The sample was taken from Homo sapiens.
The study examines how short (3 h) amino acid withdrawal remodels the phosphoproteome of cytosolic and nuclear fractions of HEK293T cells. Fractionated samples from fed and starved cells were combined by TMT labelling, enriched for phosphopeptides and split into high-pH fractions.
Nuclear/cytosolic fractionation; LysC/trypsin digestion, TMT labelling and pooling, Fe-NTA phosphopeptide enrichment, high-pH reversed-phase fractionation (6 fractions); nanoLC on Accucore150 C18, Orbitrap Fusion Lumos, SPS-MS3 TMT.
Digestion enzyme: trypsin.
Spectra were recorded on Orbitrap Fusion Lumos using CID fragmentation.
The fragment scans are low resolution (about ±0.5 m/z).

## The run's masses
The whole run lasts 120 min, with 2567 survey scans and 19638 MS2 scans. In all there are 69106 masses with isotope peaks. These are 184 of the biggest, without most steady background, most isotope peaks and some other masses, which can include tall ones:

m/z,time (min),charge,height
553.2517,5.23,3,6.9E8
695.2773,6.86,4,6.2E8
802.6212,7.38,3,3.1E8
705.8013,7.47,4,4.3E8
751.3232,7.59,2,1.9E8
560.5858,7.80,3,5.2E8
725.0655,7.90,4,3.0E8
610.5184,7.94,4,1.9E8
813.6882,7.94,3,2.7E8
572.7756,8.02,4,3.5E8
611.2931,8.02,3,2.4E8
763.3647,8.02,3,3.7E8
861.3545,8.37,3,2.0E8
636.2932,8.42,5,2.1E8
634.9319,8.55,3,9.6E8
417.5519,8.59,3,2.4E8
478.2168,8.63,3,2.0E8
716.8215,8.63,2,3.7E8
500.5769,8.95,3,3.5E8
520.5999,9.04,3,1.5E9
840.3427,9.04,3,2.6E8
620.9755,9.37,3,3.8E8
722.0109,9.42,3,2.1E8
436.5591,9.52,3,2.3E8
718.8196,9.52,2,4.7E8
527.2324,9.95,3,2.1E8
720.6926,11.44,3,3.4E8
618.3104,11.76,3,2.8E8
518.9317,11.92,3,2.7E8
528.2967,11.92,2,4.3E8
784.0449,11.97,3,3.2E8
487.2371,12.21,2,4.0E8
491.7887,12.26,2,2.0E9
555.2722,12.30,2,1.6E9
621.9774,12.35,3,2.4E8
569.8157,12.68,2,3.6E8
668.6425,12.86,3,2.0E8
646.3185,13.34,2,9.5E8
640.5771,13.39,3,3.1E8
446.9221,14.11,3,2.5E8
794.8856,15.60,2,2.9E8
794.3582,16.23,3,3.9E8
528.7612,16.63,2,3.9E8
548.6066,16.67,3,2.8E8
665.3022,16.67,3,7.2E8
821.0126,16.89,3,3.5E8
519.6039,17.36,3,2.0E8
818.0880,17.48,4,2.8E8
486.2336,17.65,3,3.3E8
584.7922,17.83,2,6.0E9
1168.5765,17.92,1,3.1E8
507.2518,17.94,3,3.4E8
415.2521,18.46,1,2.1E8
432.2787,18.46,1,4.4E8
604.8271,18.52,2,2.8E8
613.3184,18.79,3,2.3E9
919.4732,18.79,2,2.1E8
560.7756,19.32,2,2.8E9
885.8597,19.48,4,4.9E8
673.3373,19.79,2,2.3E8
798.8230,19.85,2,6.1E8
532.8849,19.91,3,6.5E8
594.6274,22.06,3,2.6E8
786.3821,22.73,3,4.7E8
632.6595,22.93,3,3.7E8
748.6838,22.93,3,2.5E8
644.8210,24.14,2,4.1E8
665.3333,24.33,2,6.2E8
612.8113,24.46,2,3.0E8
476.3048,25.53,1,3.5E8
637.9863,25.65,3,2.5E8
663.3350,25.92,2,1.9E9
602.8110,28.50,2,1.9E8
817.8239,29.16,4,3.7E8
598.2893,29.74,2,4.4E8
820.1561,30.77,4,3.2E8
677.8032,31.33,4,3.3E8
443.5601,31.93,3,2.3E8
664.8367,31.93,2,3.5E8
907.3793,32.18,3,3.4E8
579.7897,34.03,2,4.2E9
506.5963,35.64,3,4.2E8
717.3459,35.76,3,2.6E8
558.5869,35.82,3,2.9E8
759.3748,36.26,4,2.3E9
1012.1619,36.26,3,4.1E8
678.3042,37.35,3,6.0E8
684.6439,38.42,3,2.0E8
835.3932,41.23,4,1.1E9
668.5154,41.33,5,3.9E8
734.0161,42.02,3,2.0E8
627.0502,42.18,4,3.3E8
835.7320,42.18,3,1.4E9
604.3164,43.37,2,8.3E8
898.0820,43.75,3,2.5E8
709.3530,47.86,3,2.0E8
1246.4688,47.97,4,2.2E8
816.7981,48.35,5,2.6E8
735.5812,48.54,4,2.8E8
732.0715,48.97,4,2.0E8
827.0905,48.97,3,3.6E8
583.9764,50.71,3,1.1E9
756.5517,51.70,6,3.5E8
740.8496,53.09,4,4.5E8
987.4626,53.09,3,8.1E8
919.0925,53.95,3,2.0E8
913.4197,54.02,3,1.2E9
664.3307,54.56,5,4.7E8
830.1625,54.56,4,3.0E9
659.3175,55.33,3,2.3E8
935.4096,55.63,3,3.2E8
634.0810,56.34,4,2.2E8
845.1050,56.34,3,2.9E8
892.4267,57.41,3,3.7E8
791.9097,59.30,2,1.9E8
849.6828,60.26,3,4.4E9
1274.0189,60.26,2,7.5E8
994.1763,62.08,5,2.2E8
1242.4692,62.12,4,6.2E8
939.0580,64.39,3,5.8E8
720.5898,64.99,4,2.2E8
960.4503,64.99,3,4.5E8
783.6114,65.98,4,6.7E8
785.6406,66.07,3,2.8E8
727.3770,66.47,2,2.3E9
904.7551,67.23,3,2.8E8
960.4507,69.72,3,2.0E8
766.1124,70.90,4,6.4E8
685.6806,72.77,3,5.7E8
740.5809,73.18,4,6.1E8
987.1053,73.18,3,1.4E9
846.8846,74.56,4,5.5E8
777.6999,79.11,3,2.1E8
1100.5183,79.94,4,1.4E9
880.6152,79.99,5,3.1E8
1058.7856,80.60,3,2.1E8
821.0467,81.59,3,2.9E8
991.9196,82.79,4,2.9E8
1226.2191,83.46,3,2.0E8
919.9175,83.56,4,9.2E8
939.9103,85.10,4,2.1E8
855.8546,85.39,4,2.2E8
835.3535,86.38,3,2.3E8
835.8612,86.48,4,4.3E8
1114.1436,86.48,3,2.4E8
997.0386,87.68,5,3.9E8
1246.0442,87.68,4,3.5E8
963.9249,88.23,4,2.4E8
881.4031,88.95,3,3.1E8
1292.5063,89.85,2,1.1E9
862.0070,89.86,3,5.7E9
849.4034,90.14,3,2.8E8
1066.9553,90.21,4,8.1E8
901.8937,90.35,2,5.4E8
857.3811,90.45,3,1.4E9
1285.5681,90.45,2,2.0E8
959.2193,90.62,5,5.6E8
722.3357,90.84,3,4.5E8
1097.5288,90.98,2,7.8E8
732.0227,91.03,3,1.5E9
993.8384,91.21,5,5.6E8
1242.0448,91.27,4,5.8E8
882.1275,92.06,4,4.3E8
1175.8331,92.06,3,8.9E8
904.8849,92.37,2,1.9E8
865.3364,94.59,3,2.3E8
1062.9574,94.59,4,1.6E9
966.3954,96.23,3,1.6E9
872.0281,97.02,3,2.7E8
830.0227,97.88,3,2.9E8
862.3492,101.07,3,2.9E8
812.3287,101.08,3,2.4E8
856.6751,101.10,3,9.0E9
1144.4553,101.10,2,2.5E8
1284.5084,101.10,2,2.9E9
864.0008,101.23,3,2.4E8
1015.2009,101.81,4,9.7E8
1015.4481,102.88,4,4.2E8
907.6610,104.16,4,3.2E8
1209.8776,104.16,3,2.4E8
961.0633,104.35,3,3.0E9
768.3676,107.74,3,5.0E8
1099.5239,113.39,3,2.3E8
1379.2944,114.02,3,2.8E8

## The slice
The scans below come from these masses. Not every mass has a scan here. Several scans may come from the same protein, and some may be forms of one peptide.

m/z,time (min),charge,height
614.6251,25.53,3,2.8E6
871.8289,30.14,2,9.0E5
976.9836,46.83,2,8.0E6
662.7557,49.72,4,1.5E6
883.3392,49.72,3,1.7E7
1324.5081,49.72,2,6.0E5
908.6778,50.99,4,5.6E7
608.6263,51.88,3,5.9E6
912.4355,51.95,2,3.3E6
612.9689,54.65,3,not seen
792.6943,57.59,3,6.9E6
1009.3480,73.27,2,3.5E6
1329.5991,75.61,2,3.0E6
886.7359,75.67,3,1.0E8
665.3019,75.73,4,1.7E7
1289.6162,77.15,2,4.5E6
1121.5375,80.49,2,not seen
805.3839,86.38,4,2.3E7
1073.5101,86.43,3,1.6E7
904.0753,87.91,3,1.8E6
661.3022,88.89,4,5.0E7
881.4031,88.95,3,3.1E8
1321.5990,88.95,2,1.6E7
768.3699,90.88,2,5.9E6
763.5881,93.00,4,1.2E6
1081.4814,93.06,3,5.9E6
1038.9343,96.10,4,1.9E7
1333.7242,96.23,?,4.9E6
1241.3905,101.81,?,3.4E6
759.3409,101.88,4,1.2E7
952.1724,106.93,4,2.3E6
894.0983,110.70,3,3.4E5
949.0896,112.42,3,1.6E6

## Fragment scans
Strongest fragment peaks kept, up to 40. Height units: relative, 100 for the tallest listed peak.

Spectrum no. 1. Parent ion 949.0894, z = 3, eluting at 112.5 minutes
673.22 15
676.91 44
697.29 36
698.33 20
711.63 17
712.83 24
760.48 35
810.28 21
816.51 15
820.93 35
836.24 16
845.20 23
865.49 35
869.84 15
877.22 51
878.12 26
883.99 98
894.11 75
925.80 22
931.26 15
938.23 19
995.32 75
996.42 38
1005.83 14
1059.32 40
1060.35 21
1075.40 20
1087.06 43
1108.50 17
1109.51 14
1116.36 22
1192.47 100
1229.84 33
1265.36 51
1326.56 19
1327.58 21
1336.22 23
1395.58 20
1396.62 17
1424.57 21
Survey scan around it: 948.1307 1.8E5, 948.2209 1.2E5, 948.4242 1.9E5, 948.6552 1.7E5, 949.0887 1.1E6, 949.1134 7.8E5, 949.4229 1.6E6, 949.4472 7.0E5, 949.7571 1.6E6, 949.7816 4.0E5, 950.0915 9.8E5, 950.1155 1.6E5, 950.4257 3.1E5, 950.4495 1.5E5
Match: [+229.1629]-Y[+79.9663]ISQEEGPLS[+79.9663]PFLGQLDEDYR (0.95)
Peak labels:
673.22 15 b3+
676.91 44 y11++
697.29 36 y5+
698.33 20 n/a
711.63 17 n/a
712.83 24 n/a
760.48 35 y12++
810.28 21 y6+
816.51 15 n/a
820.93 35 n/a
836.24 16 n/a
845.20 23 n/a
865.49 35 y14++
869.84 15 b12++
877.22 51 n/a
878.12 26 n/a
883.99 98 n/a
894.11 75 y15++
925.80 22 b13++
931.26 15 n/a
938.23 19 y7+
995.32 75 y8+
996.42 38 y8+ isotope
1005.83 14 n/a
1059.32 40 b6+
1060.35 21 b6+ isotope
1075.40 20 b16++
1087.06 43 y18++
1108.50 17 y9+
1109.51 14 y9+ isotope
1116.36 22 b7+
1192.47 100 n/a
1229.84 33 n/a
1265.36 51 n/a
1326.56 19 b9+
1327.58 21 n/a
1336.22 23 b20++
1395.58 20 b10-H3PO4+
1396.62 17 b10-H3PO4+ isotope
1424.57 21 n/a

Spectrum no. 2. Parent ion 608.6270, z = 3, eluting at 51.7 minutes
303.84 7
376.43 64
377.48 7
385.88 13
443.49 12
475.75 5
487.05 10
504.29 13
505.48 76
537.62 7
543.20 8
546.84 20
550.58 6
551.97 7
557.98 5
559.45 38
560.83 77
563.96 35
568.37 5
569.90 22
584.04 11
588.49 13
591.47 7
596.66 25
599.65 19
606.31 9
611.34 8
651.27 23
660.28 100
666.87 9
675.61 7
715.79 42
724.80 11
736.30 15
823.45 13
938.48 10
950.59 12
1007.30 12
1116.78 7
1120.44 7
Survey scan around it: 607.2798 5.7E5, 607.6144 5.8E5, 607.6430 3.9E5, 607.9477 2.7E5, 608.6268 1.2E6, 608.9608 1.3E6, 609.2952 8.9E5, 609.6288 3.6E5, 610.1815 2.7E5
Match: [+229.1629]-EVDYSDS[+79.9663]LTEK[+229.1629] (0.95)
Peak labels:
303.84 7 y3++
376.43 64 y1+
377.48 7 y1+ isotope
385.88 13 n/a
443.49 12 n/a
475.75 5 n/a
487.05 10 n/a
504.29 13 b7-H3PO4++
505.48 76 y2+
537.62 7 n/a
543.20 8 n/a
546.84 20 n/a
550.58 6 n/a
551.97 7 n/a
557.98 5 n/a
559.45 38 n/a
560.83 77 b8-H3PO4++
563.96 35 n/a
568.37 5 n/a
569.90 22 n/a
584.04 11 n/a
588.49 13 y3-H2O+
591.47 7 n/a
596.66 25 n/a
599.65 19 n/a
606.31 9 y3+
611.34 8 b9-H3PO4++
651.27 23 b9-H2O++
660.28 100 b9++
666.87 9 n/a
675.61 7 n/a
715.79 42 b10-H2O++
724.80 11 n/a
736.30 15 b4+
823.45 13 b5+
938.48 10 b6+
950.59 12 n/a
1007.30 12 n/a
1116.78 7 n/a
1120.44 7 b8-H3PO4+

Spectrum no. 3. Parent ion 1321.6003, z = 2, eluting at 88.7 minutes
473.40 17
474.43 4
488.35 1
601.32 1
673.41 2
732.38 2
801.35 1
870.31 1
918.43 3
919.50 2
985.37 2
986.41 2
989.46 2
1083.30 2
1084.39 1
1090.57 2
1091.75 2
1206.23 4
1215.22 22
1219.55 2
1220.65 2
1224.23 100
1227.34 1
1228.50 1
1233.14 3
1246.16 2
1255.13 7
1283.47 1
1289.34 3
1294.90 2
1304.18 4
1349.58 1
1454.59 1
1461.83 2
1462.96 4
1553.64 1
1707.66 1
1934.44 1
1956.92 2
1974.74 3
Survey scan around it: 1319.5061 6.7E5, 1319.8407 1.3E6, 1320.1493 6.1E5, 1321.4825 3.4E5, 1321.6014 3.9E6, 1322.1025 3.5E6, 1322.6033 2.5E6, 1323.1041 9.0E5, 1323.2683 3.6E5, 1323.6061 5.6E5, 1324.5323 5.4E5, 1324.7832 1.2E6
Match: [+229.1629]-EELMS[+79.9663]S[+79.9663]DLEETAGSTSIPK[+229.1629] (0.90)
Peak labels:
473.40 17 y2+
474.43 4 y2+ isotope
488.35 1 n/a
601.32 1 b3+
673.41 2 y4+
732.38 2 b4+
801.35 1 b5-H3PO4+
870.31 1 n/a
918.43 3 y7+
919.50 2 y7+ isotope
985.37 2 n/a
986.41 2 n/a
989.46 2 n/a
1083.30 2 b7-H3PO4+
1084.39 1 b7-H3PO4+ isotope
1090.57 2 y9+
1091.75 2 n/a
1206.23 4 n/a
1215.22 22 n/a
1219.55 2 y10+
1220.65 2 n/a
1224.23 100 n/a
1227.34 1 n/a
1228.50 1 n/a
1233.14 3 n/a
1246.16 2 n/a
1255.13 7 n/a
1283.47 1 n/a
1289.34 3 n/a
1294.90 2 n/a
1304.18 4 n/a
1349.58 1 n/a
1454.59 1 b10-H3PO4+
1461.83 2 n/a
1462.96 4 n/a
1553.64 1 n/a
1707.66 1 n/a
1934.44 1 n/a
1956.92 2 n/a
1974.74 3 n/a

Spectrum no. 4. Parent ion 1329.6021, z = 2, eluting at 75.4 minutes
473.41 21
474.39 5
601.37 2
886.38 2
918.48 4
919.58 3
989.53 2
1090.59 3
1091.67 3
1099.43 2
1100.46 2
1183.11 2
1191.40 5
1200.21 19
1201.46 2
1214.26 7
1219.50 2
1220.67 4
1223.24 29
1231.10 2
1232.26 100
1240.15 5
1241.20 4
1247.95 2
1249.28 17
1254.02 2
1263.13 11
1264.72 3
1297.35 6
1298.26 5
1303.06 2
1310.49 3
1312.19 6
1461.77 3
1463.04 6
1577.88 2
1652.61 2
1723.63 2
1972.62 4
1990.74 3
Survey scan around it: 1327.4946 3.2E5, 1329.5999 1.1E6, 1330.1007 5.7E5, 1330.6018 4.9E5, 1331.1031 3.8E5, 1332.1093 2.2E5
Relative to scan 3, this peptide measures about 16.00 Da heavier. Shared peaks include scan 3's b3+, y2+, y7+, y9+ and y10+.
Match: [+229.1629]-EELM[+15.9949]S[+79.9663]S[+79.9663]DLEETAGSTSIPK[+229.1629] (0.90)
Peak labels:
473.41 21 y2+
474.39 5 y2+ isotope
601.37 2 b3+
886.38 2 n/a
918.48 4 y7+
919.58 3 y7+ isotope
989.53 2 y8+
1090.59 3 y9+
1091.67 3 n/a
1099.43 2 b7-H3PO4+
1100.46 2 n/a
1183.11 2 n/a
1191.40 5 n/a
1200.21 19 n/a
1201.46 2 n/a
1214.26 7 n/a
1219.50 2 y10+
1220.67 4 n/a
1223.24 29 n/a
1231.10 2 n/a
1232.26 100 n/a
1240.15 5 n/a
1241.20 4 n/a
1247.95 2 n/a
1249.28 17 n/a
1254.02 2 n/a
1263.13 11 n/a
1264.72 3 n/a
1297.35 6 n/a
1298.26 5 n/a
1303.06 2 n/a
1310.49 3 b8+
1312.19 6 n/a
1461.77 3 y12+
1463.04 6 n/a
1577.88 2 n/a
1652.61 2 n/a
1723.63 2 n/a
1972.62 4 n/a
1990.74 3 n/a

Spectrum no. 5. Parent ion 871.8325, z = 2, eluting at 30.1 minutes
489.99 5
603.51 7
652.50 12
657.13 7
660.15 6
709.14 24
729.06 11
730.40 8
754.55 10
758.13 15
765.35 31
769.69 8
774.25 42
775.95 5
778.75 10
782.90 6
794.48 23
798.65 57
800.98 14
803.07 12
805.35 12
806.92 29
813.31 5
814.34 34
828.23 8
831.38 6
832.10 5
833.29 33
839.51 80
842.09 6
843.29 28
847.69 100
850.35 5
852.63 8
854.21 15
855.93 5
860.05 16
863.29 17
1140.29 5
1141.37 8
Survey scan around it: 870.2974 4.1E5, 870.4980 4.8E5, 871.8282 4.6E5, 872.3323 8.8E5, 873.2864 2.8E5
Match: unidentified

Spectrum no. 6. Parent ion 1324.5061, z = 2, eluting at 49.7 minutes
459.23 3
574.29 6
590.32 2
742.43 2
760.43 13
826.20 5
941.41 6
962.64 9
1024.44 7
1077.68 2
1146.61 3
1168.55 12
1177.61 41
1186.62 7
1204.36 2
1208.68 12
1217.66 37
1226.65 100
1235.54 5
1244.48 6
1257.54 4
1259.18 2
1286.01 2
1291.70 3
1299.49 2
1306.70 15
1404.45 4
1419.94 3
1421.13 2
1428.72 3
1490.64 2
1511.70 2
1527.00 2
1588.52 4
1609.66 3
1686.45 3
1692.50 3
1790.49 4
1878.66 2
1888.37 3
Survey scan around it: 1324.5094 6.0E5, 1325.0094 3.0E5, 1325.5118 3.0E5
Match: [+229.1629]-GGDDHDDT[+79.9663]S[+79.9663]DS[+79.9663]DSDGLTLK[+229.1629] (0.99)
Peak labels:
459.23 3 b3+
574.29 6 b4+
590.32 2 y3+
742.43 2 y5-H2O+
760.43 13 y5+
826.20 5 b6+
941.41 6 b7+
962.64 9 y7+
1024.44 7 b8-H3PO4+
1077.68 2 y8+
1146.61 3 y9-H3PO4+
1168.55 12 n/a
1177.61 41 n/a
1186.62 7 n/a
1204.36 2 n/a
1208.68 12 n/a
1217.66 37 n/a
1226.65 100 y9-H2O+
1235.54 5 n/a
1244.48 6 y9+
1257.54 4 n/a
1259.18 2 n/a
1286.01 2 n/a
1291.70 3 n/a
1299.49 2 n/a
1306.70 15 b10-H3PO4+
1404.45 4 b10+
1419.94 3 n/a
1421.13 2 n/a
1428.72 3 y11-H3PO4+
1490.64 2 n/a
1511.70 2 n/a
1527.00 2 n/a
1588.52 4 b12-H3PO4+
1609.66 3 y12-H3PO4+
1686.45 3 b12+
1692.50 3 n/a
1790.49 4 b14-H3PO4+
1878.66 2 n/a
1888.37 3 b14+

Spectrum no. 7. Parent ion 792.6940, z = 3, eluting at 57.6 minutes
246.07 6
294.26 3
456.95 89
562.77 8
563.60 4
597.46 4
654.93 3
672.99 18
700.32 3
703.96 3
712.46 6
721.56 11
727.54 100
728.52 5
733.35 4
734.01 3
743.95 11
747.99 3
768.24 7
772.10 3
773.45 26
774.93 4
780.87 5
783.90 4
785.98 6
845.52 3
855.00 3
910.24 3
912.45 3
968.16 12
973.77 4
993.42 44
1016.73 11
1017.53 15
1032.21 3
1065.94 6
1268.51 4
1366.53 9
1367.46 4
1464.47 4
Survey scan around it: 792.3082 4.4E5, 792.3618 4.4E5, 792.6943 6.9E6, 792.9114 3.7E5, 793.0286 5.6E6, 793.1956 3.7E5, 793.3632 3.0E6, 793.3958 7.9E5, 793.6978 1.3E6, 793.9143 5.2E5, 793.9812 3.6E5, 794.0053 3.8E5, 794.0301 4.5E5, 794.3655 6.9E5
Match: [+229.1629]-K[+229.1629]IPDPDS[+79.9663]DDVS[+79.9663]EVDAR (0.99)
Peak labels:
246.07 6 y2+
294.26 3 b1++
456.95 89 b4++
562.77 8 b6++
563.60 4 n/a
597.46 4 b7-H3PO4++
654.93 3 b8-H3PO4++
672.99 18 n/a
700.32 3 b2+
703.96 3 b8++
712.46 6 b9-H3PO4++
721.56 11 n/a
727.54 100 n/a
728.52 5 n/a
733.35 4 n/a
734.01 3 n/a
743.95 11 n/a
747.99 3 n/a
768.24 7 n/a
772.10 3 n/a
773.45 26 n/a
774.93 4 n/a
780.87 5 n/a
783.90 4 n/a
785.98 6 n/a
845.52 3 b11-H3PO4++
855.00 3 n/a
910.24 3 b12-H3PO4++
912.45 3 b4+
968.16 12 n/a
973.77 4 n/a
993.42 44 n/a
1016.73 11 b14-H3PO4++
1017.53 15 n/a
1032.21 3 n/a
1065.94 6 b14++
1268.51 4 n/a
1366.53 9 y12-H3PO4+
1367.46 4 n/a
1464.47 4 y12+

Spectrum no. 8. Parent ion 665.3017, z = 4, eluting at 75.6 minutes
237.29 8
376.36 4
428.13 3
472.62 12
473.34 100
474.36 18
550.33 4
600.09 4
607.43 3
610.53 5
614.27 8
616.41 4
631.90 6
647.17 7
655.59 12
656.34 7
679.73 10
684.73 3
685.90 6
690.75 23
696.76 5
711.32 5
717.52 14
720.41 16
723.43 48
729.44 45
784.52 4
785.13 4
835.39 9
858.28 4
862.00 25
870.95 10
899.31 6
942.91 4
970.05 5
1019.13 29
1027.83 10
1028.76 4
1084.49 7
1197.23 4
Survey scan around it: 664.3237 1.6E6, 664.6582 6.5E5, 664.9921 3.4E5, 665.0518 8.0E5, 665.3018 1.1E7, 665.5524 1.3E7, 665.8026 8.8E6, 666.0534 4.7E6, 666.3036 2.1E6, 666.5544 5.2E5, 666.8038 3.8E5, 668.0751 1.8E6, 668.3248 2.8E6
Match: [+229.1629]-EELM[+15.9949]S[+79.9663]S[+79.9663]DLEETAGSTSIPK[+229.1629] (0.90)
Peak labels:
237.29 8 y2++
376.36 4 y1+
428.13 3 n/a
472.62 12 n/a
473.34 100 y2+
474.36 18 y2+ isotope
550.33 4 n/a
600.09 4 n/a
607.43 3 n/a
610.53 5 y10++
614.27 8 n/a
616.41 4 n/a
631.90 6 n/a
647.17 7 n/a
655.59 12 y4-H2O+ or b8++
656.34 7 n/a
679.73 10 n/a
684.73 3 n/a
685.90 6 n/a
690.75 23 n/a
696.76 5 n/a
711.32 5 b9-H2O++
717.52 14 n/a
720.41 16 b9++ or a4+
723.43 48 n/a
729.44 45 n/a
784.52 4 n/a
785.13 4 b10++
835.39 9 b11++
858.28 4 n/a
862.00 25 b12-H2O++
870.95 10 b12++
899.31 6 b13++
942.91 4 b14++
970.05 5 n/a
1019.13 29 n/a
1027.83 10 b16-H2O++
1028.76 4 n/a
1084.49 7 b17-H2O++
1197.23 4 b7+

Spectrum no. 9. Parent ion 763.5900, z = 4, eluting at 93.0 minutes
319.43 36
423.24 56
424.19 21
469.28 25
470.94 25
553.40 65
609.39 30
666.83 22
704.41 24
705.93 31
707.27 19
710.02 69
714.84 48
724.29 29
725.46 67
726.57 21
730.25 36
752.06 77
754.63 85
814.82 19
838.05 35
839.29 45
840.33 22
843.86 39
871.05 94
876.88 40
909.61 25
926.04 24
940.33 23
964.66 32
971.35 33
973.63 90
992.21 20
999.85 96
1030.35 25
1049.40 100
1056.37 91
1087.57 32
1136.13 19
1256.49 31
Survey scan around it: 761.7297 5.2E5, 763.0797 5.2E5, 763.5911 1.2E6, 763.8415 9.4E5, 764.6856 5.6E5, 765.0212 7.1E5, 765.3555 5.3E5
Match: [+229.1629]-LGS[+79.9663]PVDNLEDM[+15.9949]DRDDLTDDSVFTR as its M+1 isotope (0.80); else [+229.1629]-LGS[+79.9663]PVDN[+0.9840]LEDM[+15.9949]DRDDLTDDSVFTR (0.10)
Peak labels, assuming the first:
319.43 36 n/a
423.24 56 y3+
424.19 21 y3+ isotope
469.28 25 b3-H3PO4+
470.94 25 y8++
553.40 65 n/a
609.39 30 y5+
666.83 22 n/a
704.41 24 n/a
705.93 31 n/a
707.27 19 y6-NH3+
710.02 69 n/a
714.84 48 n/a
724.29 29 y6+
725.46 67 n/a
726.57 21 n/a
730.25 36 n/a
752.06 77 n/a
754.63 85 n/a
814.82 19 n/a
838.05 35 n/a
839.29 45 y7+
840.33 22 y7+ isotope
843.86 39 n/a
871.05 94 n/a
876.88 40 n/a
909.61 25 n/a
926.04 24 n/a
940.33 23 y8+
964.66 32 n/a
971.35 33 n/a
973.63 90 y16++
992.21 20 b7+
999.85 96 b15++
1030.35 25 y17++
1049.40 100 n/a
1056.37 91 b16++
1087.57 32 n/a
1136.13 19 n/a
1256.49 31 n/a

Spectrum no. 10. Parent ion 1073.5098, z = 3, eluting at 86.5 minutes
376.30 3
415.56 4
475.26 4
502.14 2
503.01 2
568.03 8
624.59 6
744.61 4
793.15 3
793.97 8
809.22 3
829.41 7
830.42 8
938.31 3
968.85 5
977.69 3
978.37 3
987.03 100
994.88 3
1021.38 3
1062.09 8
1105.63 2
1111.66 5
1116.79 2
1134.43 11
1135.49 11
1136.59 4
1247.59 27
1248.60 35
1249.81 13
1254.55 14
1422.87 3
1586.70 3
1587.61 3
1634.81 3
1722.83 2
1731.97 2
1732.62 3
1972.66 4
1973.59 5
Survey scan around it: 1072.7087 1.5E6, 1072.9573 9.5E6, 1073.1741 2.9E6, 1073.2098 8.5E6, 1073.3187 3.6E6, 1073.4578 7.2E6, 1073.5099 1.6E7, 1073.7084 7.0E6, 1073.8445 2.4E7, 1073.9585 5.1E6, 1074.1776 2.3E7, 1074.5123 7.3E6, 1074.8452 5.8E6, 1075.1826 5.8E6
Match: [+229.1629]-DSGSDTASAIIPSTTPSVDSDDES[+79.9663]VVK[+229.1629] (0.25); else [+229.1629]-DSGSDTASAIIPSTTPSVDS[+79.9663]DDESVVK[+229.1629] (0.25); else [+229.1629]-DSGSDTASAIIPSTTPS[+79.9663]VDSDDESVVK[+229.1629] (0.20); else [+229.1629]-DSGSDTASAIIPSTT[+79.9663]PSVDSDDESVVK[+229.1629] (0.10)
Peak labels, assuming the first:
376.30 3 y1+
415.56 4 n/a
475.26 4 y2+
502.14 2 n/a
503.01 2 n/a
568.03 8 n/a
624.59 6 n/a
744.61 4 n/a
793.15 3 n/a
793.97 8 n/a
809.22 3 n/a
829.41 7 n/a
830.42 8 n/a
938.31 3 y15++
968.85 5 n/a
977.69 3 n/a
978.37 3 n/a
987.03 100 n/a
994.88 3 n/a
1021.38 3 b9+
1062.09 8 n/a
1105.63 2 n/a
1111.66 5 n/a
1116.79 2 n/a
1134.43 11 b10+
1135.49 11 y19++
1136.59 4 n/a
1247.59 27 b11+
1248.60 35 n/a
1249.81 13 n/a
1254.55 14 n/a
1422.87 3 n/a
1586.70 3 n/a
1587.61 3 n/a
1634.81 3 n/a
1722.83 2 n/a
1731.97 2 n/a
1732.62 3 n/a
1972.66 4 n/a
1973.59 5 n/a

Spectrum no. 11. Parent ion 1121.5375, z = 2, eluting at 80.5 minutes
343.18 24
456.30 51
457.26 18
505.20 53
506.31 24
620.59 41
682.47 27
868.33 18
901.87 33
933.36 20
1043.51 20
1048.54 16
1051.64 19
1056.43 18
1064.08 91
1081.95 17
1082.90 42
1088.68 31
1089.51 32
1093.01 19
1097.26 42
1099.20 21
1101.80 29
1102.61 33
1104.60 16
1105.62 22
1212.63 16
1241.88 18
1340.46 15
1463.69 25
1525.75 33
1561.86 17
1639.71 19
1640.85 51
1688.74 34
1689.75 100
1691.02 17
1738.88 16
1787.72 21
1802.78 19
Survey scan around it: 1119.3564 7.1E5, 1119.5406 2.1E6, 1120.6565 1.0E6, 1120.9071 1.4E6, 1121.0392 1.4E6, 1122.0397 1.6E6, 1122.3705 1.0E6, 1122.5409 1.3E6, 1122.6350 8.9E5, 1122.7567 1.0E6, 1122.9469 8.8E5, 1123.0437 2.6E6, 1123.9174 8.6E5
Match: [+229.1629]-LLPEGEETLES[+79.9663]DDEK[+229.1629] (0.90); else [+229.1629]-LLPEGEET[+79.9663]LESDDEK[+229.1629] (0.10)
Peak labels, assuming the first:
343.18 24 b1+
456.30 51 b2+
457.26 18 b2+ isotope
505.20 53 y2+
506.31 24 n/a
620.59 41 y3+
682.47 27 b4+
868.33 18 b6+
901.87 33 y14-H3PO4++
933.36 20 y6-H3PO4+
1043.51 20 n/a
1048.54 16 n/a
1051.64 19 n/a
1056.43 18 n/a
1064.08 91 n/a
1081.95 17 n/a
1082.90 42 n/a
1088.68 31 n/a
1089.51 32 n/a
1093.01 19 n/a
1097.26 42 n/a
1099.20 21 n/a
1101.80 29 n/a
1102.61 33 n/a
1104.60 16 n/a
1105.62 22 n/a
1212.63 16 n/a
1241.88 18 n/a
1340.46 15 b10+
1463.69 25 n/a
1525.75 33 n/a
1561.86 17 n/a
1639.71 19 b13-H3PO4+
1640.85 51 n/a
1688.74 34 y13-H3PO4+
1689.75 100 y12+
1691.02 17 n/a
1738.88 16 n/a
1787.72 21 n/a
1802.78 19 n/a

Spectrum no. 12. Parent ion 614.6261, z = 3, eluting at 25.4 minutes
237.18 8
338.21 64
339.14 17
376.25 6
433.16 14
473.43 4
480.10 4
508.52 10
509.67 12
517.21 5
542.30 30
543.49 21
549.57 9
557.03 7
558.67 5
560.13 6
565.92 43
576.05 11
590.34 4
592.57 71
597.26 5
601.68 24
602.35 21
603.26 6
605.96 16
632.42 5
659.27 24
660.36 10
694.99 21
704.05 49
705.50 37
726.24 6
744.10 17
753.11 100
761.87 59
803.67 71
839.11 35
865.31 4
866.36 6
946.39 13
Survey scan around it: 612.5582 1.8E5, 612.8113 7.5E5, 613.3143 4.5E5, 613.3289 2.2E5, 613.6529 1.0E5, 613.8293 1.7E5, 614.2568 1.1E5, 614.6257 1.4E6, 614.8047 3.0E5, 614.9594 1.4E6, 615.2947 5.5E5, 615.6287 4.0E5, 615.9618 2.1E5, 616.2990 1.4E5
Match: [+229.1629]-GTAT[+79.9663]PELHTATDYR (0.80); else [+229.1629]-GT[+79.9663]ATPELHTATDYR (0.10)
Peak labels, assuming the first:
237.18 8 n/a
338.21 64 y2+
339.14 17 n/a
376.25 6 n/a
433.16 14 n/a
473.43 4 n/a
480.10 4 n/a
508.52 10 n/a
509.67 12 b8-H3PO4++
517.21 5 n/a
542.30 30 b4-H3PO4+
543.49 21 n/a
549.57 9 n/a
557.03 7 n/a
558.67 5 b8++
560.13 6 b9-H3PO4++
565.92 43 n/a
576.05 11 n/a
590.34 4 n/a
592.57 71 n/a
597.26 5 n/a
601.68 24 y10++
602.35 21 n/a
603.26 6 n/a
605.96 16 n/a
632.42 5 n/a
659.27 24 n/a
660.36 10 n/a
694.99 21 n/a
704.05 49 b12-H3PO4++
705.50 37 n/a
726.24 6 y6+
744.10 17 b12-H2O++
753.11 100 b12++
761.87 59 n/a
803.67 71 n/a
839.11 35 n/a
865.31 4 n/a
866.36 6 b6+
946.39 13 n/a

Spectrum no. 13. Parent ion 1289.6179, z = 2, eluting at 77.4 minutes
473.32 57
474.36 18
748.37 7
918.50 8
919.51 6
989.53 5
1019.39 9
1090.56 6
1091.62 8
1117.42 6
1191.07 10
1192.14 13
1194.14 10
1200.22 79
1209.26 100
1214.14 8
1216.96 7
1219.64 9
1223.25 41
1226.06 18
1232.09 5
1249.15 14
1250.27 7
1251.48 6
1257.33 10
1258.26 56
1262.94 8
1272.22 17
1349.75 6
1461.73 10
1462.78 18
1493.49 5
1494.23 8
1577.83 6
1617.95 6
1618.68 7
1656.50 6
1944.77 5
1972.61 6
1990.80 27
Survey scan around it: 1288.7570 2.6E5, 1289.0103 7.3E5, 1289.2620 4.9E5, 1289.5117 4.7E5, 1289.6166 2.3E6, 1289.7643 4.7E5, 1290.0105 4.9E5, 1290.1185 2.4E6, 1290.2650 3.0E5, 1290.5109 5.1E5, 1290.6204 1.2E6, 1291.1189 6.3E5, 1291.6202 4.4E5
Match: [+229.1629]-EELM[+15.9949]S[+79.9663]SDLEETAGSTSIPK[+229.1629] (0.45); else [+229.1629]-EELM[+15.9949]SS[+79.9663]DLEETAGSTSIPK[+229.1629] (0.45)
Peak labels, assuming the first:
473.32 57 y2+
474.36 18 y2+ isotope
748.37 7 b4+
918.50 8 y7+
919.51 6 y7+ isotope
989.53 5 y8+
1019.39 9 b7-H3PO4+
1090.56 6 y9+
1091.62 8 n/a
1117.42 6 b7+
1191.07 10 n/a
1192.14 13 n/a
1194.14 10 n/a
1200.22 79 n/a
1209.26 100 n/a
1214.14 8 n/a
1216.96 7 n/a
1219.64 9 y10+
1223.25 41 n/a
1226.06 18 n/a
1232.09 5 n/a
1249.15 14 n/a
1250.27 7 n/a
1251.48 6 n/a
1257.33 10 n/a
1258.26 56 n/a
1262.94 8 n/a
1272.22 17 n/a
1349.75 6 n/a
1461.73 10 y12+
1462.78 18 n/a
1493.49 5 n/a
1494.23 8 n/a
1577.83 6 n/a
1617.95 6 n/a
1618.68 7 n/a
1656.50 6 n/a
1944.77 5 n/a
1972.61 6 n/a
1990.80 27 n/a

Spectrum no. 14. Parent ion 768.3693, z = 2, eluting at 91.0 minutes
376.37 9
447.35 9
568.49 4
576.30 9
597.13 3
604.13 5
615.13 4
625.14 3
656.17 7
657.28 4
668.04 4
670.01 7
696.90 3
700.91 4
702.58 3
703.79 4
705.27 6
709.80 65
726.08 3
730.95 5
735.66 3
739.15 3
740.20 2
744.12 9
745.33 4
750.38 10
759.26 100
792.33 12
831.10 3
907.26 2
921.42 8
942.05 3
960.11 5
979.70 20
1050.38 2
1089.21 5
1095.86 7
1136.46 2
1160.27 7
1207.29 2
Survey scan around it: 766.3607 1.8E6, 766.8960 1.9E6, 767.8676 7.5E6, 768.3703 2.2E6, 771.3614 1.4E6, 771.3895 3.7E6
Match: [+229.1629]-SS[+79.9663]LM[+15.9949]SEEAK[+229.1629] (0.20); else [+229.1629]-S[+79.9663]SLM[+15.9949]SEEAK[+229.1629] (0.15)
Peak labels, assuming the first:
376.37 9 y1+
447.35 9 y2+
568.49 4 n/a
576.30 9 y3+
597.13 3 b3+
604.13 5 n/a
615.13 4 n/a
625.14 3 n/a
656.17 7 n/a
657.28 4 n/a
668.04 4 n/a
670.01 7 n/a
696.90 3 n/a
700.91 4 n/a
702.58 3 n/a
703.79 4 n/a
705.27 6 y4+
709.80 65 n/a
726.08 3 b4-H2O+
730.95 5 n/a
735.66 3 n/a
739.15 3 n/a
740.20 2 n/a
744.12 9 b4+
745.33 4 n/a
750.38 10 n/a
759.26 100 precursor-H2O++
792.33 12 y5+
831.10 3 b5+
907.26 2 n/a
921.42 8 y6-H2O+
942.05 3 n/a
960.11 5 b6+
979.70 20 n/a
1050.38 2 n/a
1089.21 5 b7+
1095.86 7 n/a
1136.46 2 n/a
1160.27 7 b8+
1207.29 2 n/a

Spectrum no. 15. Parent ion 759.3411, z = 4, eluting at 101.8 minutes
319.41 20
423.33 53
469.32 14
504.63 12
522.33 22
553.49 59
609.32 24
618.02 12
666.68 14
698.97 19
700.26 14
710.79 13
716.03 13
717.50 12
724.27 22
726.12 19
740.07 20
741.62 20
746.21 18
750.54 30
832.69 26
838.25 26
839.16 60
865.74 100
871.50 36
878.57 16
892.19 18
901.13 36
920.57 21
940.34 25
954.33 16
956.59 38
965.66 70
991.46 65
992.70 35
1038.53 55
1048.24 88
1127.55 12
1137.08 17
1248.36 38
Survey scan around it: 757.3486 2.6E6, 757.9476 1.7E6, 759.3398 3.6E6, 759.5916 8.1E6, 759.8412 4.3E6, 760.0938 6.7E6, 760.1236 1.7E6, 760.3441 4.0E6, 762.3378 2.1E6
Match: [+229.1629]-LGS[+79.9663]PVDNLEDMDRDDLTDDSVFTR (0.99)
Peak labels:
319.41 20 n/a
423.33 53 y3+
469.32 14 b3-H3PO4+
504.63 12 n/a
522.33 22 y4+
553.49 59 b8++
609.32 24 y5+
618.02 12 b9++
666.68 14 n/a
698.97 19 n/a
700.26 14 n/a
710.79 13 n/a
716.03 13 n/a
717.50 12 n/a
724.27 22 y6+
726.12 19 n/a
740.07 20 n/a
741.62 20 n/a
746.21 18 n/a
750.54 30 n/a
832.69 26 n/a
838.25 26 n/a
839.16 60 y7+
865.74 100 n/a
871.50 36 n/a
878.57 16 b6+
892.19 18 n/a
901.13 36 y15++
920.57 21 n/a
940.34 25 y8+
954.33 16 n/a
956.59 38 n/a
965.66 70 y16++
991.46 65 b15++
992.70 35 n/a
1038.53 55 n/a
1048.24 88 b16++
1127.55 12 y19-H2O++
1137.08 17 n/a
1248.36 38 n/a

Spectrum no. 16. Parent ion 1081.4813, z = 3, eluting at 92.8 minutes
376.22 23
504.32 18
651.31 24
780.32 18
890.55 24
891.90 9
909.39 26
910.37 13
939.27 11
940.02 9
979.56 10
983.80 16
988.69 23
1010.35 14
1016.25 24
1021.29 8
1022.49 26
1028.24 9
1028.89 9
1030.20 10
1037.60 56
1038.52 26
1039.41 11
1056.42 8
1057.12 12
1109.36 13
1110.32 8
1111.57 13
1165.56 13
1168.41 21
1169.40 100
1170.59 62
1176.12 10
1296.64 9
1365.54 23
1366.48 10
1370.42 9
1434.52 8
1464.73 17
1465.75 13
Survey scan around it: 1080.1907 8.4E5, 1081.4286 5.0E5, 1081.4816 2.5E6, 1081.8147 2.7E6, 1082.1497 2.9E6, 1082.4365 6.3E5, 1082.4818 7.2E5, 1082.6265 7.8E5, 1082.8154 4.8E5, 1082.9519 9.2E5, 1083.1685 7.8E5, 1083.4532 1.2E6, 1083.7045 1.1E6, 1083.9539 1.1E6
Match: not identified

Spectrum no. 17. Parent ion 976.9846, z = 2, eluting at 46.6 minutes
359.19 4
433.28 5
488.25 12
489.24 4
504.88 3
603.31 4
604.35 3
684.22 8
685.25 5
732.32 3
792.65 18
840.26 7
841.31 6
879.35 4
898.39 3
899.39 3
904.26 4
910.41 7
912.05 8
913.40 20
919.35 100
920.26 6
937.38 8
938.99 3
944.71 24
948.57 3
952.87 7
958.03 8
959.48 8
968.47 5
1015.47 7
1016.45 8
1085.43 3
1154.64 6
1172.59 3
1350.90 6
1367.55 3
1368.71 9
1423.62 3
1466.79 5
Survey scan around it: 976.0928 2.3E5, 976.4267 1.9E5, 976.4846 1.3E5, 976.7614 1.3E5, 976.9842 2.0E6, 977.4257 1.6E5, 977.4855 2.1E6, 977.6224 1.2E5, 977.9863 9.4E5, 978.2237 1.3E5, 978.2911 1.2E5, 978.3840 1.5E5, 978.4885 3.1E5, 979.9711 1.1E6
Match: [+229.1629]-EEPVSS[+79.9663]GPEEAVGK[+229.1629] (0.55); else [+229.1629]-EEPVS[+79.9663]SGPEEAVGK[+229.1629] (0.45)
Peak labels, assuming the first:
359.19 4 n/a
433.28 5 y2+
488.25 12 b2+
489.24 4 b2+ isotope
504.88 3 n/a
603.31 4 y4+
604.35 3 n/a
684.22 8 b4+
685.25 5 b4+ isotope
732.32 3 y5+
792.65 18 n/a
840.26 7 b6-H3PO4+
841.31 6 n/a
879.35 4 n/a
898.39 3 n/a
899.39 3 n/a
904.26 4 n/a
910.41 7 a6+
912.05 8 n/a
913.40 20 n/a
919.35 100 n/a
920.26 6 n/a
937.38 8 n/a
938.99 3 n/a
944.71 24 n/a
948.57 3 n/a
952.87 7 n/a
958.03 8 n/a
959.48 8 n/a
968.47 5 n/a
1015.47 7 y8+
1016.45 8 n/a
1085.43 3 n/a
1154.64 6 n/a
1172.59 3 n/a
1350.90 6 n/a
1367.55 3 y12-H3PO4+
1368.71 9 y11+
1423.62 3 n/a
1466.79 5 n/a

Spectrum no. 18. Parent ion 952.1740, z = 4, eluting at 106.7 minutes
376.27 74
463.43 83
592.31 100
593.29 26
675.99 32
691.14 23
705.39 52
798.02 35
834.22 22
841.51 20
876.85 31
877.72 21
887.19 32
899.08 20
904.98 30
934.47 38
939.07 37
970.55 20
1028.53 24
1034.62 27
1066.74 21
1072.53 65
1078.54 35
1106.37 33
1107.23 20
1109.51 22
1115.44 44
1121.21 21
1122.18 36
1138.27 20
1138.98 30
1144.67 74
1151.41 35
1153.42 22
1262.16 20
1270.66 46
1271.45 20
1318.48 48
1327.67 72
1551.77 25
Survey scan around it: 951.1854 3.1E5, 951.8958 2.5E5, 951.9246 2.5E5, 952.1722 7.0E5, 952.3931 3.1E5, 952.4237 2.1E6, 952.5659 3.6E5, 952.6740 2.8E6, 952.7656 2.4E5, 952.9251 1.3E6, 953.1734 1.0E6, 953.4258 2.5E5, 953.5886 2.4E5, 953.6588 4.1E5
Match: [+229.1629]-VNES[+79.9663]TES[+79.9663]LTDEGTDMNEGQLLGDFEIESK[+229.1629] (0.35); else [+229.1629]-VNEST[+79.9663]ES[+79.9663]LTDEGTDMNEGQLLGDFEIESK[+229.1629] (0.15); else [+229.1629]-VNES[+79.9663]T[+79.9663]ESLTDEGTDMNEGQLLGDFEIESK[+229.1629] (0.15); else [+229.1629]-VNES[+79.9663]TESLT[+79.9663]DEGTDMNEGQLLGDFEIESK[+229.1629] (0.10)
Peak labels, assuming the first:
376.27 74 y1+
463.43 83 y2+
592.31 100 y3+
593.29 26 y3+ isotope
675.99 32 b9++
691.14 23 n/a
705.39 52 y4+
798.02 35 b11++
834.22 22 y5+
841.51 20 n/a
876.85 31 n/a
877.72 21 n/a
887.19 32 n/a
899.08 20 n/a
904.98 30 n/a
934.47 38 b14++
939.07 37 n/a
970.55 20 n/a
1028.53 24 n/a
1034.62 27 n/a
1066.74 21 n/a
1072.53 65 b17-H3PO4++
1078.54 35 n/a
1106.37 33 y18++
1107.23 20 n/a
1109.51 22 n/a
1115.44 44 n/a
1121.21 21 b17++
1122.18 36 n/a
1138.27 20 n/a
1138.98 30 n/a
1144.67 74 n/a
1151.41 35 b8-H3PO4+
1153.42 22 y8+
1262.16 20 n/a
1270.66 46 b20++
1271.45 20 n/a
1318.48 48 n/a
1327.67 72 n/a
1551.77 25 n/a

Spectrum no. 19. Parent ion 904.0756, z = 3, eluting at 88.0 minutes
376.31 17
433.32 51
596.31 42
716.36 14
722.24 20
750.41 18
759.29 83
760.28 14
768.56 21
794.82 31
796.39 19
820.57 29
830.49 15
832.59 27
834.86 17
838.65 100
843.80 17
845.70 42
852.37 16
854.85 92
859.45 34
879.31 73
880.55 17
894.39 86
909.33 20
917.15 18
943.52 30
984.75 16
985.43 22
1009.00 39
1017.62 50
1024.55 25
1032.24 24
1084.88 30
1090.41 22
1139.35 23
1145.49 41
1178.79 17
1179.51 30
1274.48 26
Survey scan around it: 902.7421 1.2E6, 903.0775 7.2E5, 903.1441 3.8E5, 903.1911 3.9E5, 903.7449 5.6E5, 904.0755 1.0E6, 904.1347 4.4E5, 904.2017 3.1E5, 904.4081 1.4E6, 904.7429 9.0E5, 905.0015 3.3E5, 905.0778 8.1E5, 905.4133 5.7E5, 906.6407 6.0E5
Match: [+229.1629]-ADTGLDDDIENEADIS[+79.9663]MYGK[+229.1629] (0.99)
Peak labels:
376.31 17 y1+
433.32 51 y2+
596.31 42 y3+
716.36 14 n/a
722.24 20 n/a
750.41 18 b12-H2O++
759.29 83 b12++
760.28 14 n/a
768.56 21 n/a
794.82 31 b13++
796.39 19 y5-H3PO4+
820.57 29 n/a
830.49 15 n/a
832.59 27 n/a
834.86 17 n/a
838.65 100 n/a
843.80 17 n/a
845.70 42 n/a
852.37 16 b14++
854.85 92 n/a
859.45 34 n/a
879.31 73 n/a
880.55 17 n/a
894.39 86 y5+
909.33 20 y6-H3PO4+ or b15++
917.15 18 b7+
943.52 30 b16-H3PO4++
984.75 16 n/a
985.43 22 n/a
1009.00 39 b17-H3PO4++
1017.62 50 n/a
1024.55 25 y7-H3PO4+
1032.24 24 b8+
1084.88 30 n/a
1090.41 22 b18-H3PO4++
1139.35 23 n/a
1145.49 41 b9+
1178.79 17 n/a
1179.51 30 n/a
1274.48 26 b10+

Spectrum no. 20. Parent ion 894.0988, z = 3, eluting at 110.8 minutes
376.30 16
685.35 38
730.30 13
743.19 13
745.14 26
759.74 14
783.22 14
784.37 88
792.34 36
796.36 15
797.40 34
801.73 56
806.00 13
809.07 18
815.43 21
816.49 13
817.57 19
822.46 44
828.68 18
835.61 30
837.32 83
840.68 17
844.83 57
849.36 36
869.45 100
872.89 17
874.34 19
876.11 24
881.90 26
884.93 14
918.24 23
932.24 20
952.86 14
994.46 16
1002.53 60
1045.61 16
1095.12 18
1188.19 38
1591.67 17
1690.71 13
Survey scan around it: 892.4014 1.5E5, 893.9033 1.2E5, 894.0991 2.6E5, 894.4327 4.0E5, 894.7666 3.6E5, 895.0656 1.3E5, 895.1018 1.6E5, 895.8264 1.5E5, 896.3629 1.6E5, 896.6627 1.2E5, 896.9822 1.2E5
Match: [+229.1629]-DNLIVPILEEEVQNS[+79.9663]VSGESEA (0.55)
Peak labels:
376.30 16 n/a
685.35 38 b4+
730.30 13 n/a
743.19 13 n/a
745.14 26 n/a
759.74 14 n/a
783.22 14 n/a
784.37 88 b5+
792.34 36 n/a
796.36 15 n/a
797.40 34 b12++
801.73 56 n/a
806.00 13 n/a
809.07 18 n/a
815.43 21 n/a
816.49 13 n/a
817.57 19 n/a
822.46 44 n/a
828.68 18 n/a
835.61 30 n/a
837.32 83 n/a
840.68 17 n/a
844.83 57 n/a
849.36 36 n/a
869.45 100 n/a
872.89 17 n/a
874.34 19 n/a
876.11 24 n/a
881.90 26 n/a
884.93 14 n/a
918.24 23 b14++
932.24 20 n/a
952.86 14 b15-H3PO4++
994.46 16 b7+
1002.53 60 n/a
1045.61 16 n/a
1095.12 18 b17++
1188.19 38 b19++
1591.67 17 n/a
1690.71 13 n/a

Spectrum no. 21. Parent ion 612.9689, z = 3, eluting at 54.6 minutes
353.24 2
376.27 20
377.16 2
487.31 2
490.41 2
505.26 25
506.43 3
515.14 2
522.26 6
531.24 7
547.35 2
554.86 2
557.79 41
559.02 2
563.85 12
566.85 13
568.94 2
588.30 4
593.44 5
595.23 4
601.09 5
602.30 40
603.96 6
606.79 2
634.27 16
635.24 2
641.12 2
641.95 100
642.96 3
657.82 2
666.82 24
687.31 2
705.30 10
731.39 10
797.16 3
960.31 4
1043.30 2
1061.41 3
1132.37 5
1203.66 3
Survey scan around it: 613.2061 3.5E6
Match: [+229.1629]-GSITEY[+79.9663]TAAEEK[+229.1629] (0.90); else [+229.1629]-GSIT[+79.9663]EYTAAEEK[+229.1629] (0.05)
Peak labels, assuming the first:
353.24 2 y4++
376.27 20 y1+
377.16 2 y1+ isotope
487.31 2 n/a
490.41 2 n/a
505.26 25 y2+
506.43 3 y2+ isotope
515.14 2 n/a
522.26 6 b7-H2O++
531.24 7 b7++
547.35 2 n/a
554.86 2 n/a
557.79 41 b8-H2O++
559.02 2 n/a
563.85 12 n/a
566.85 13 b8++
568.94 2 n/a
588.30 4 b4+
593.44 5 n/a
595.23 4 n/a
601.09 5 n/a
602.30 40 b9++
603.96 6 n/a
606.79 2 n/a
634.27 16 y3+
635.24 2 y3+ isotope
641.12 2 n/a
641.95 100 n/a
642.96 3 n/a
657.82 2 b10-H2O++
666.82 24 b10++ or y9-H2O++
687.31 2 y4-H2O+
705.30 10 y4+
731.39 10 b11++
797.16 3 n/a
960.31 4 b6+
1043.30 2 n/a
1061.41 3 b7+
1132.37 5 b8+
1203.66 3 n/a

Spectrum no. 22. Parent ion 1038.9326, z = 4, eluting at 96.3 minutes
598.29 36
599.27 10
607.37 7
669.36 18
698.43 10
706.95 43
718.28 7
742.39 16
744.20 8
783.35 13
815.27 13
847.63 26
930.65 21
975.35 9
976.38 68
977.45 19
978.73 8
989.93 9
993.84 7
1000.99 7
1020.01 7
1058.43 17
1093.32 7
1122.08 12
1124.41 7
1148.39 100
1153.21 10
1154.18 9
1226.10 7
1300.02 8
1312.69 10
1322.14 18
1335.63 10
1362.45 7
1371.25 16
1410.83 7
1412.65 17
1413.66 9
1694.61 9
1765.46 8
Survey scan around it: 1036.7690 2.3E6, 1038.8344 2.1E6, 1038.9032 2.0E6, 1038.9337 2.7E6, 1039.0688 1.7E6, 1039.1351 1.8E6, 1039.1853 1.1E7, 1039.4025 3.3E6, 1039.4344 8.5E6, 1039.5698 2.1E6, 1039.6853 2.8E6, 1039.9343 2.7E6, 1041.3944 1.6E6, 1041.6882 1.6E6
Match: [+229.1629]-GVNFAEEPMQS[+79.9663]DS[+79.9663]EDGEEEEAAPADAGAFNAPVINR (0.90)
Peak labels:
598.29 36 y5+
599.27 10 y5+ isotope
607.37 7 n/a
669.36 18 y6+
698.43 10 n/a
706.95 43 y14++
718.28 7 b5+
742.39 16 y15++
744.20 8 n/a
783.35 13 y7+
815.27 13 n/a
847.63 26 n/a
930.65 21 n/a
975.35 9 n/a
976.38 68 b7+
977.45 19 b7+ isotope
978.73 8 n/a
989.93 9 n/a
993.84 7 n/a
1000.99 7 n/a
1020.01 7 n/a
1058.43 17 y10+
1093.32 7 n/a
1122.08 12 y22++ or b18-H3PO4++
1124.41 7 n/a
1148.39 100 n/a
1153.21 10 n/a
1154.18 9 n/a
1226.10 7 n/a
1300.02 8 b20++
1312.69 10 n/a
1322.14 18 b22-H3PO4++
1335.63 10 b21++
1362.45 7 n/a
1371.25 16 b22++
1410.83 7 n/a
1412.65 17 y14+
1413.66 9 y14+ isotope
1694.61 9 n/a
1765.46 8 n/a

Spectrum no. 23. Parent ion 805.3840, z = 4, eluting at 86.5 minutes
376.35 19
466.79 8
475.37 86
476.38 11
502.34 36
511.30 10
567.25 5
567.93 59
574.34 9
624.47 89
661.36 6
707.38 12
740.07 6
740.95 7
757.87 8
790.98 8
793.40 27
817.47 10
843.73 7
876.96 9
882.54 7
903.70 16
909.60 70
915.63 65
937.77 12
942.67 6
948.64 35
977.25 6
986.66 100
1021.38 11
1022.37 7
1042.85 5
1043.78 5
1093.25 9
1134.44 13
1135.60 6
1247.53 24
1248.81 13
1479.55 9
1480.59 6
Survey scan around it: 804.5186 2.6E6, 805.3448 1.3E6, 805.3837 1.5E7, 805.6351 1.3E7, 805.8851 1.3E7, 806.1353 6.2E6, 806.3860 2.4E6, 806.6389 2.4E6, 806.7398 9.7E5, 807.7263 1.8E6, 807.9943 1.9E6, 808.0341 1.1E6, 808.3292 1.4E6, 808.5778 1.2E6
Match: [+229.1629]-DSGSDTASAIIPSTTPSVDS[+79.9663]DDESVVK[+229.1629] (0.45); else [+229.1629]-DSGSDTASAIIPSTTPS[+79.9663]VDSDDESVVK[+229.1629] (0.25); else [+229.1629]-DSGSDTASAIIPSTTPSVDSDDES[+79.9663]VVK[+229.1629] (0.15)
Peak labels, assuming the first:
376.35 19 y1+
466.79 8 n/a
475.37 86 y2+
476.38 11 y2+ isotope
502.34 36 n/a
511.30 10 n/a
567.25 5 n/a
567.93 59 b10++
574.34 9 y3+
624.47 89 b11++
661.36 6 y4+
707.38 12 b13-H2O++
740.07 6 n/a
740.95 7 n/a
757.87 8 b14-H2O++
790.98 8 n/a
793.40 27 y12++
817.47 10 b15++
843.73 7 y13++
876.96 9 n/a
882.54 7 n/a
903.70 16 n/a
909.60 70 b17++
915.63 65 n/a
937.77 12 y15++
942.67 6 n/a
948.64 35 n/a
977.25 6 n/a
986.66 100 y16++
1021.38 11 b9+
1022.37 7 b9+ isotope
1042.85 5 y17++
1043.78 5 n/a
1093.25 9 n/a
1134.44 13 b10+
1135.60 6 b10+ isotope
1247.53 24 b11+
1248.81 13 n/a
1479.55 9 n/a
1480.59 6 n/a

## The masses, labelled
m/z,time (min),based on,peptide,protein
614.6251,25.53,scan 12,[+229.1629]-GTAT[+79.9663]PELHTATDYR (site uncertain),AKAP13
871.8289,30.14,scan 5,unassigned,-
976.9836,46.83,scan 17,[+229.1629]-EEPVSS[+79.9663]GPEEAVGK[+229.1629] (site uncertain),NOP56
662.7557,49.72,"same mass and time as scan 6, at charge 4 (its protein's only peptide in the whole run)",[+229.1629]-GGDDHDDT[+79.9663]S[+79.9663]DS[+79.9663]DSDGLTLK[+229.1629],DIDO1 (rests on one peptide)
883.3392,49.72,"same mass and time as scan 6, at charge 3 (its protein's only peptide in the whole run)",[+229.1629]-GGDDHDDT[+79.9663]S[+79.9663]DS[+79.9663]DSDGLTLK[+229.1629],DIDO1 (rests on one peptide)
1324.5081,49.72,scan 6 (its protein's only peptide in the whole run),[+229.1629]-GGDDHDDT[+79.9663]S[+79.9663]DS[+79.9663]DSDGLTLK[+229.1629],DIDO1 (rests on one peptide)
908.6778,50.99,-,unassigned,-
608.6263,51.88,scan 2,[+229.1629]-EVDYSDS[+79.9663]LTEK[+229.1629],SMARCA4
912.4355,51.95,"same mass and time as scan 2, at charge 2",[+229.1629]-EVDYSDS[+79.9663]LTEK[+229.1629],SMARCA4
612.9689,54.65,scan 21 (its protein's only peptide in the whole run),[+229.1629]-GSITEY[+79.9663]TAAEEK[+229.1629] (site uncertain),BNIP2 (rests on one peptide)
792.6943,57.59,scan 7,[+229.1629]-K[+229.1629]IPDPDS[+79.9663]DDVS[+79.9663]EVDAR,SMARCA4
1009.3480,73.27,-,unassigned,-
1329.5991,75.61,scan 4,[+229.1629]-EELM[+15.9949]S[+79.9663]S[+79.9663]DLEETAGSTSIPK[+229.1629],NOP56
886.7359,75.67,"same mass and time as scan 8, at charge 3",[+229.1629]-EELM[+15.9949]S[+79.9663]S[+79.9663]DLEETAGSTSIPK[+229.1629],NOP56
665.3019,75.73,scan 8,[+229.1629]-EELM[+15.9949]S[+79.9663]S[+79.9663]DLEETAGSTSIPK[+229.1629],NOP56
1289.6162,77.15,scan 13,[+229.1629]-EELM[+15.9949]S[+79.9663]SDLEETAGSTSIPK[+229.1629] (site uncertain),NOP56
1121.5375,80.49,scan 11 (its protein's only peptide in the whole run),[+229.1629]-LLPEGEETLES[+79.9663]DDEK[+229.1629] (site uncertain),C1orf52 (rests on one peptide)
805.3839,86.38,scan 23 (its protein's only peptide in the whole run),[+229.1629]-DSGSDTASAIIPSTTPSVDS[+79.9663]DDESVVK[+229.1629] (site uncertain),RAB11FIP1 (rests on one peptide)
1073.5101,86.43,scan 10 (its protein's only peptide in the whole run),[+229.1629]-DSGSDTASAIIPSTTPSVDSDDES[+79.9663]VVK[+229.1629] (only a guess),"RAB11FIP1, if the peptide is right (rests on one peptide)"
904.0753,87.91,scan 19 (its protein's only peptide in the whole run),[+229.1629]-ADTGLDDDIENEADIS[+79.9663]MYGK[+229.1629],KIF20A (rests on one peptide)
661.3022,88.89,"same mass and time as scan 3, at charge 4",[+229.1629]-EELMS[+79.9663]S[+79.9663]DLEETAGSTSIPK[+229.1629],NOP56
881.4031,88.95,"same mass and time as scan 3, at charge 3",[+229.1629]-EELMS[+79.9663]S[+79.9663]DLEETAGSTSIPK[+229.1629],NOP56
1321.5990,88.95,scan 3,[+229.1629]-EELMS[+79.9663]S[+79.9663]DLEETAGSTSIPK[+229.1629],NOP56
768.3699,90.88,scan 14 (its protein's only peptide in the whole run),[+229.1629]-SS[+79.9663]LM[+15.9949]SEEAK[+229.1629] (only a guess),"STX8, if the peptide is right (rests on one peptide)"
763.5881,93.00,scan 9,[+229.1629]-LGS[+79.9663]PVDNLEDM[+15.9949]DRDDLTDDSVFTR as its M+1 isotope (uncertain),ZNF318
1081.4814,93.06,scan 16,unassigned,-
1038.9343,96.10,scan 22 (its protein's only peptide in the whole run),[+229.1629]-GVNFAEEPMQS[+79.9663]DS[+79.9663]EDGEEEEAAPADAGAFNAPVINR,PRKAR2B (rests on one peptide)
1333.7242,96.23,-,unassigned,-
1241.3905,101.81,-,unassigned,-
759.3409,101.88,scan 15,[+229.1629]-LGS[+79.9663]PVDNLEDMDRDDLTDDSVFTR,ZNF318
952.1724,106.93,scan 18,[+229.1629]-VNES[+79.9663]TES[+79.9663]LTDEGTDMNEGQLLGDFEIESK[+229.1629] (only a guess),"a variant or close relative of AKAP13, if the peptide is right"
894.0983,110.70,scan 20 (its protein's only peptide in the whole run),[+229.1629]-DNLIVPILEEEVQNS[+79.9663]VSGESEA (uncertain),"MOB4, if the peptide is right (rests on one peptide)"
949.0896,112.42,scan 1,[+229.1629]-Y[+79.9663]ISQEEGPLS[+79.9663]PFLGQLDEDYR,ZNF318

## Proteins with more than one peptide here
- Scans 1, 9 and 15: 2 peptides of Zinc finger protein 318 (ZNF318, Q5VUA4). These scans cover residues 171-194 and 205-225 of its 2279 residues.
- Scans 2 and 7: 2 peptides of SWI/SNF-related matrix-associated actin-dependent regulator of chromatin subfamily A member 4 (SMARCA4, P51532). These scans cover residues 689-704 and 1376-1386 of its 1647 residues.
- Scans 3, 4, 8, 13 and 17: 2 peptides of Nucleolar protein 56 (NOP56, O00567). These scans cover residues 515-533 and 565-578 of its 594 residues.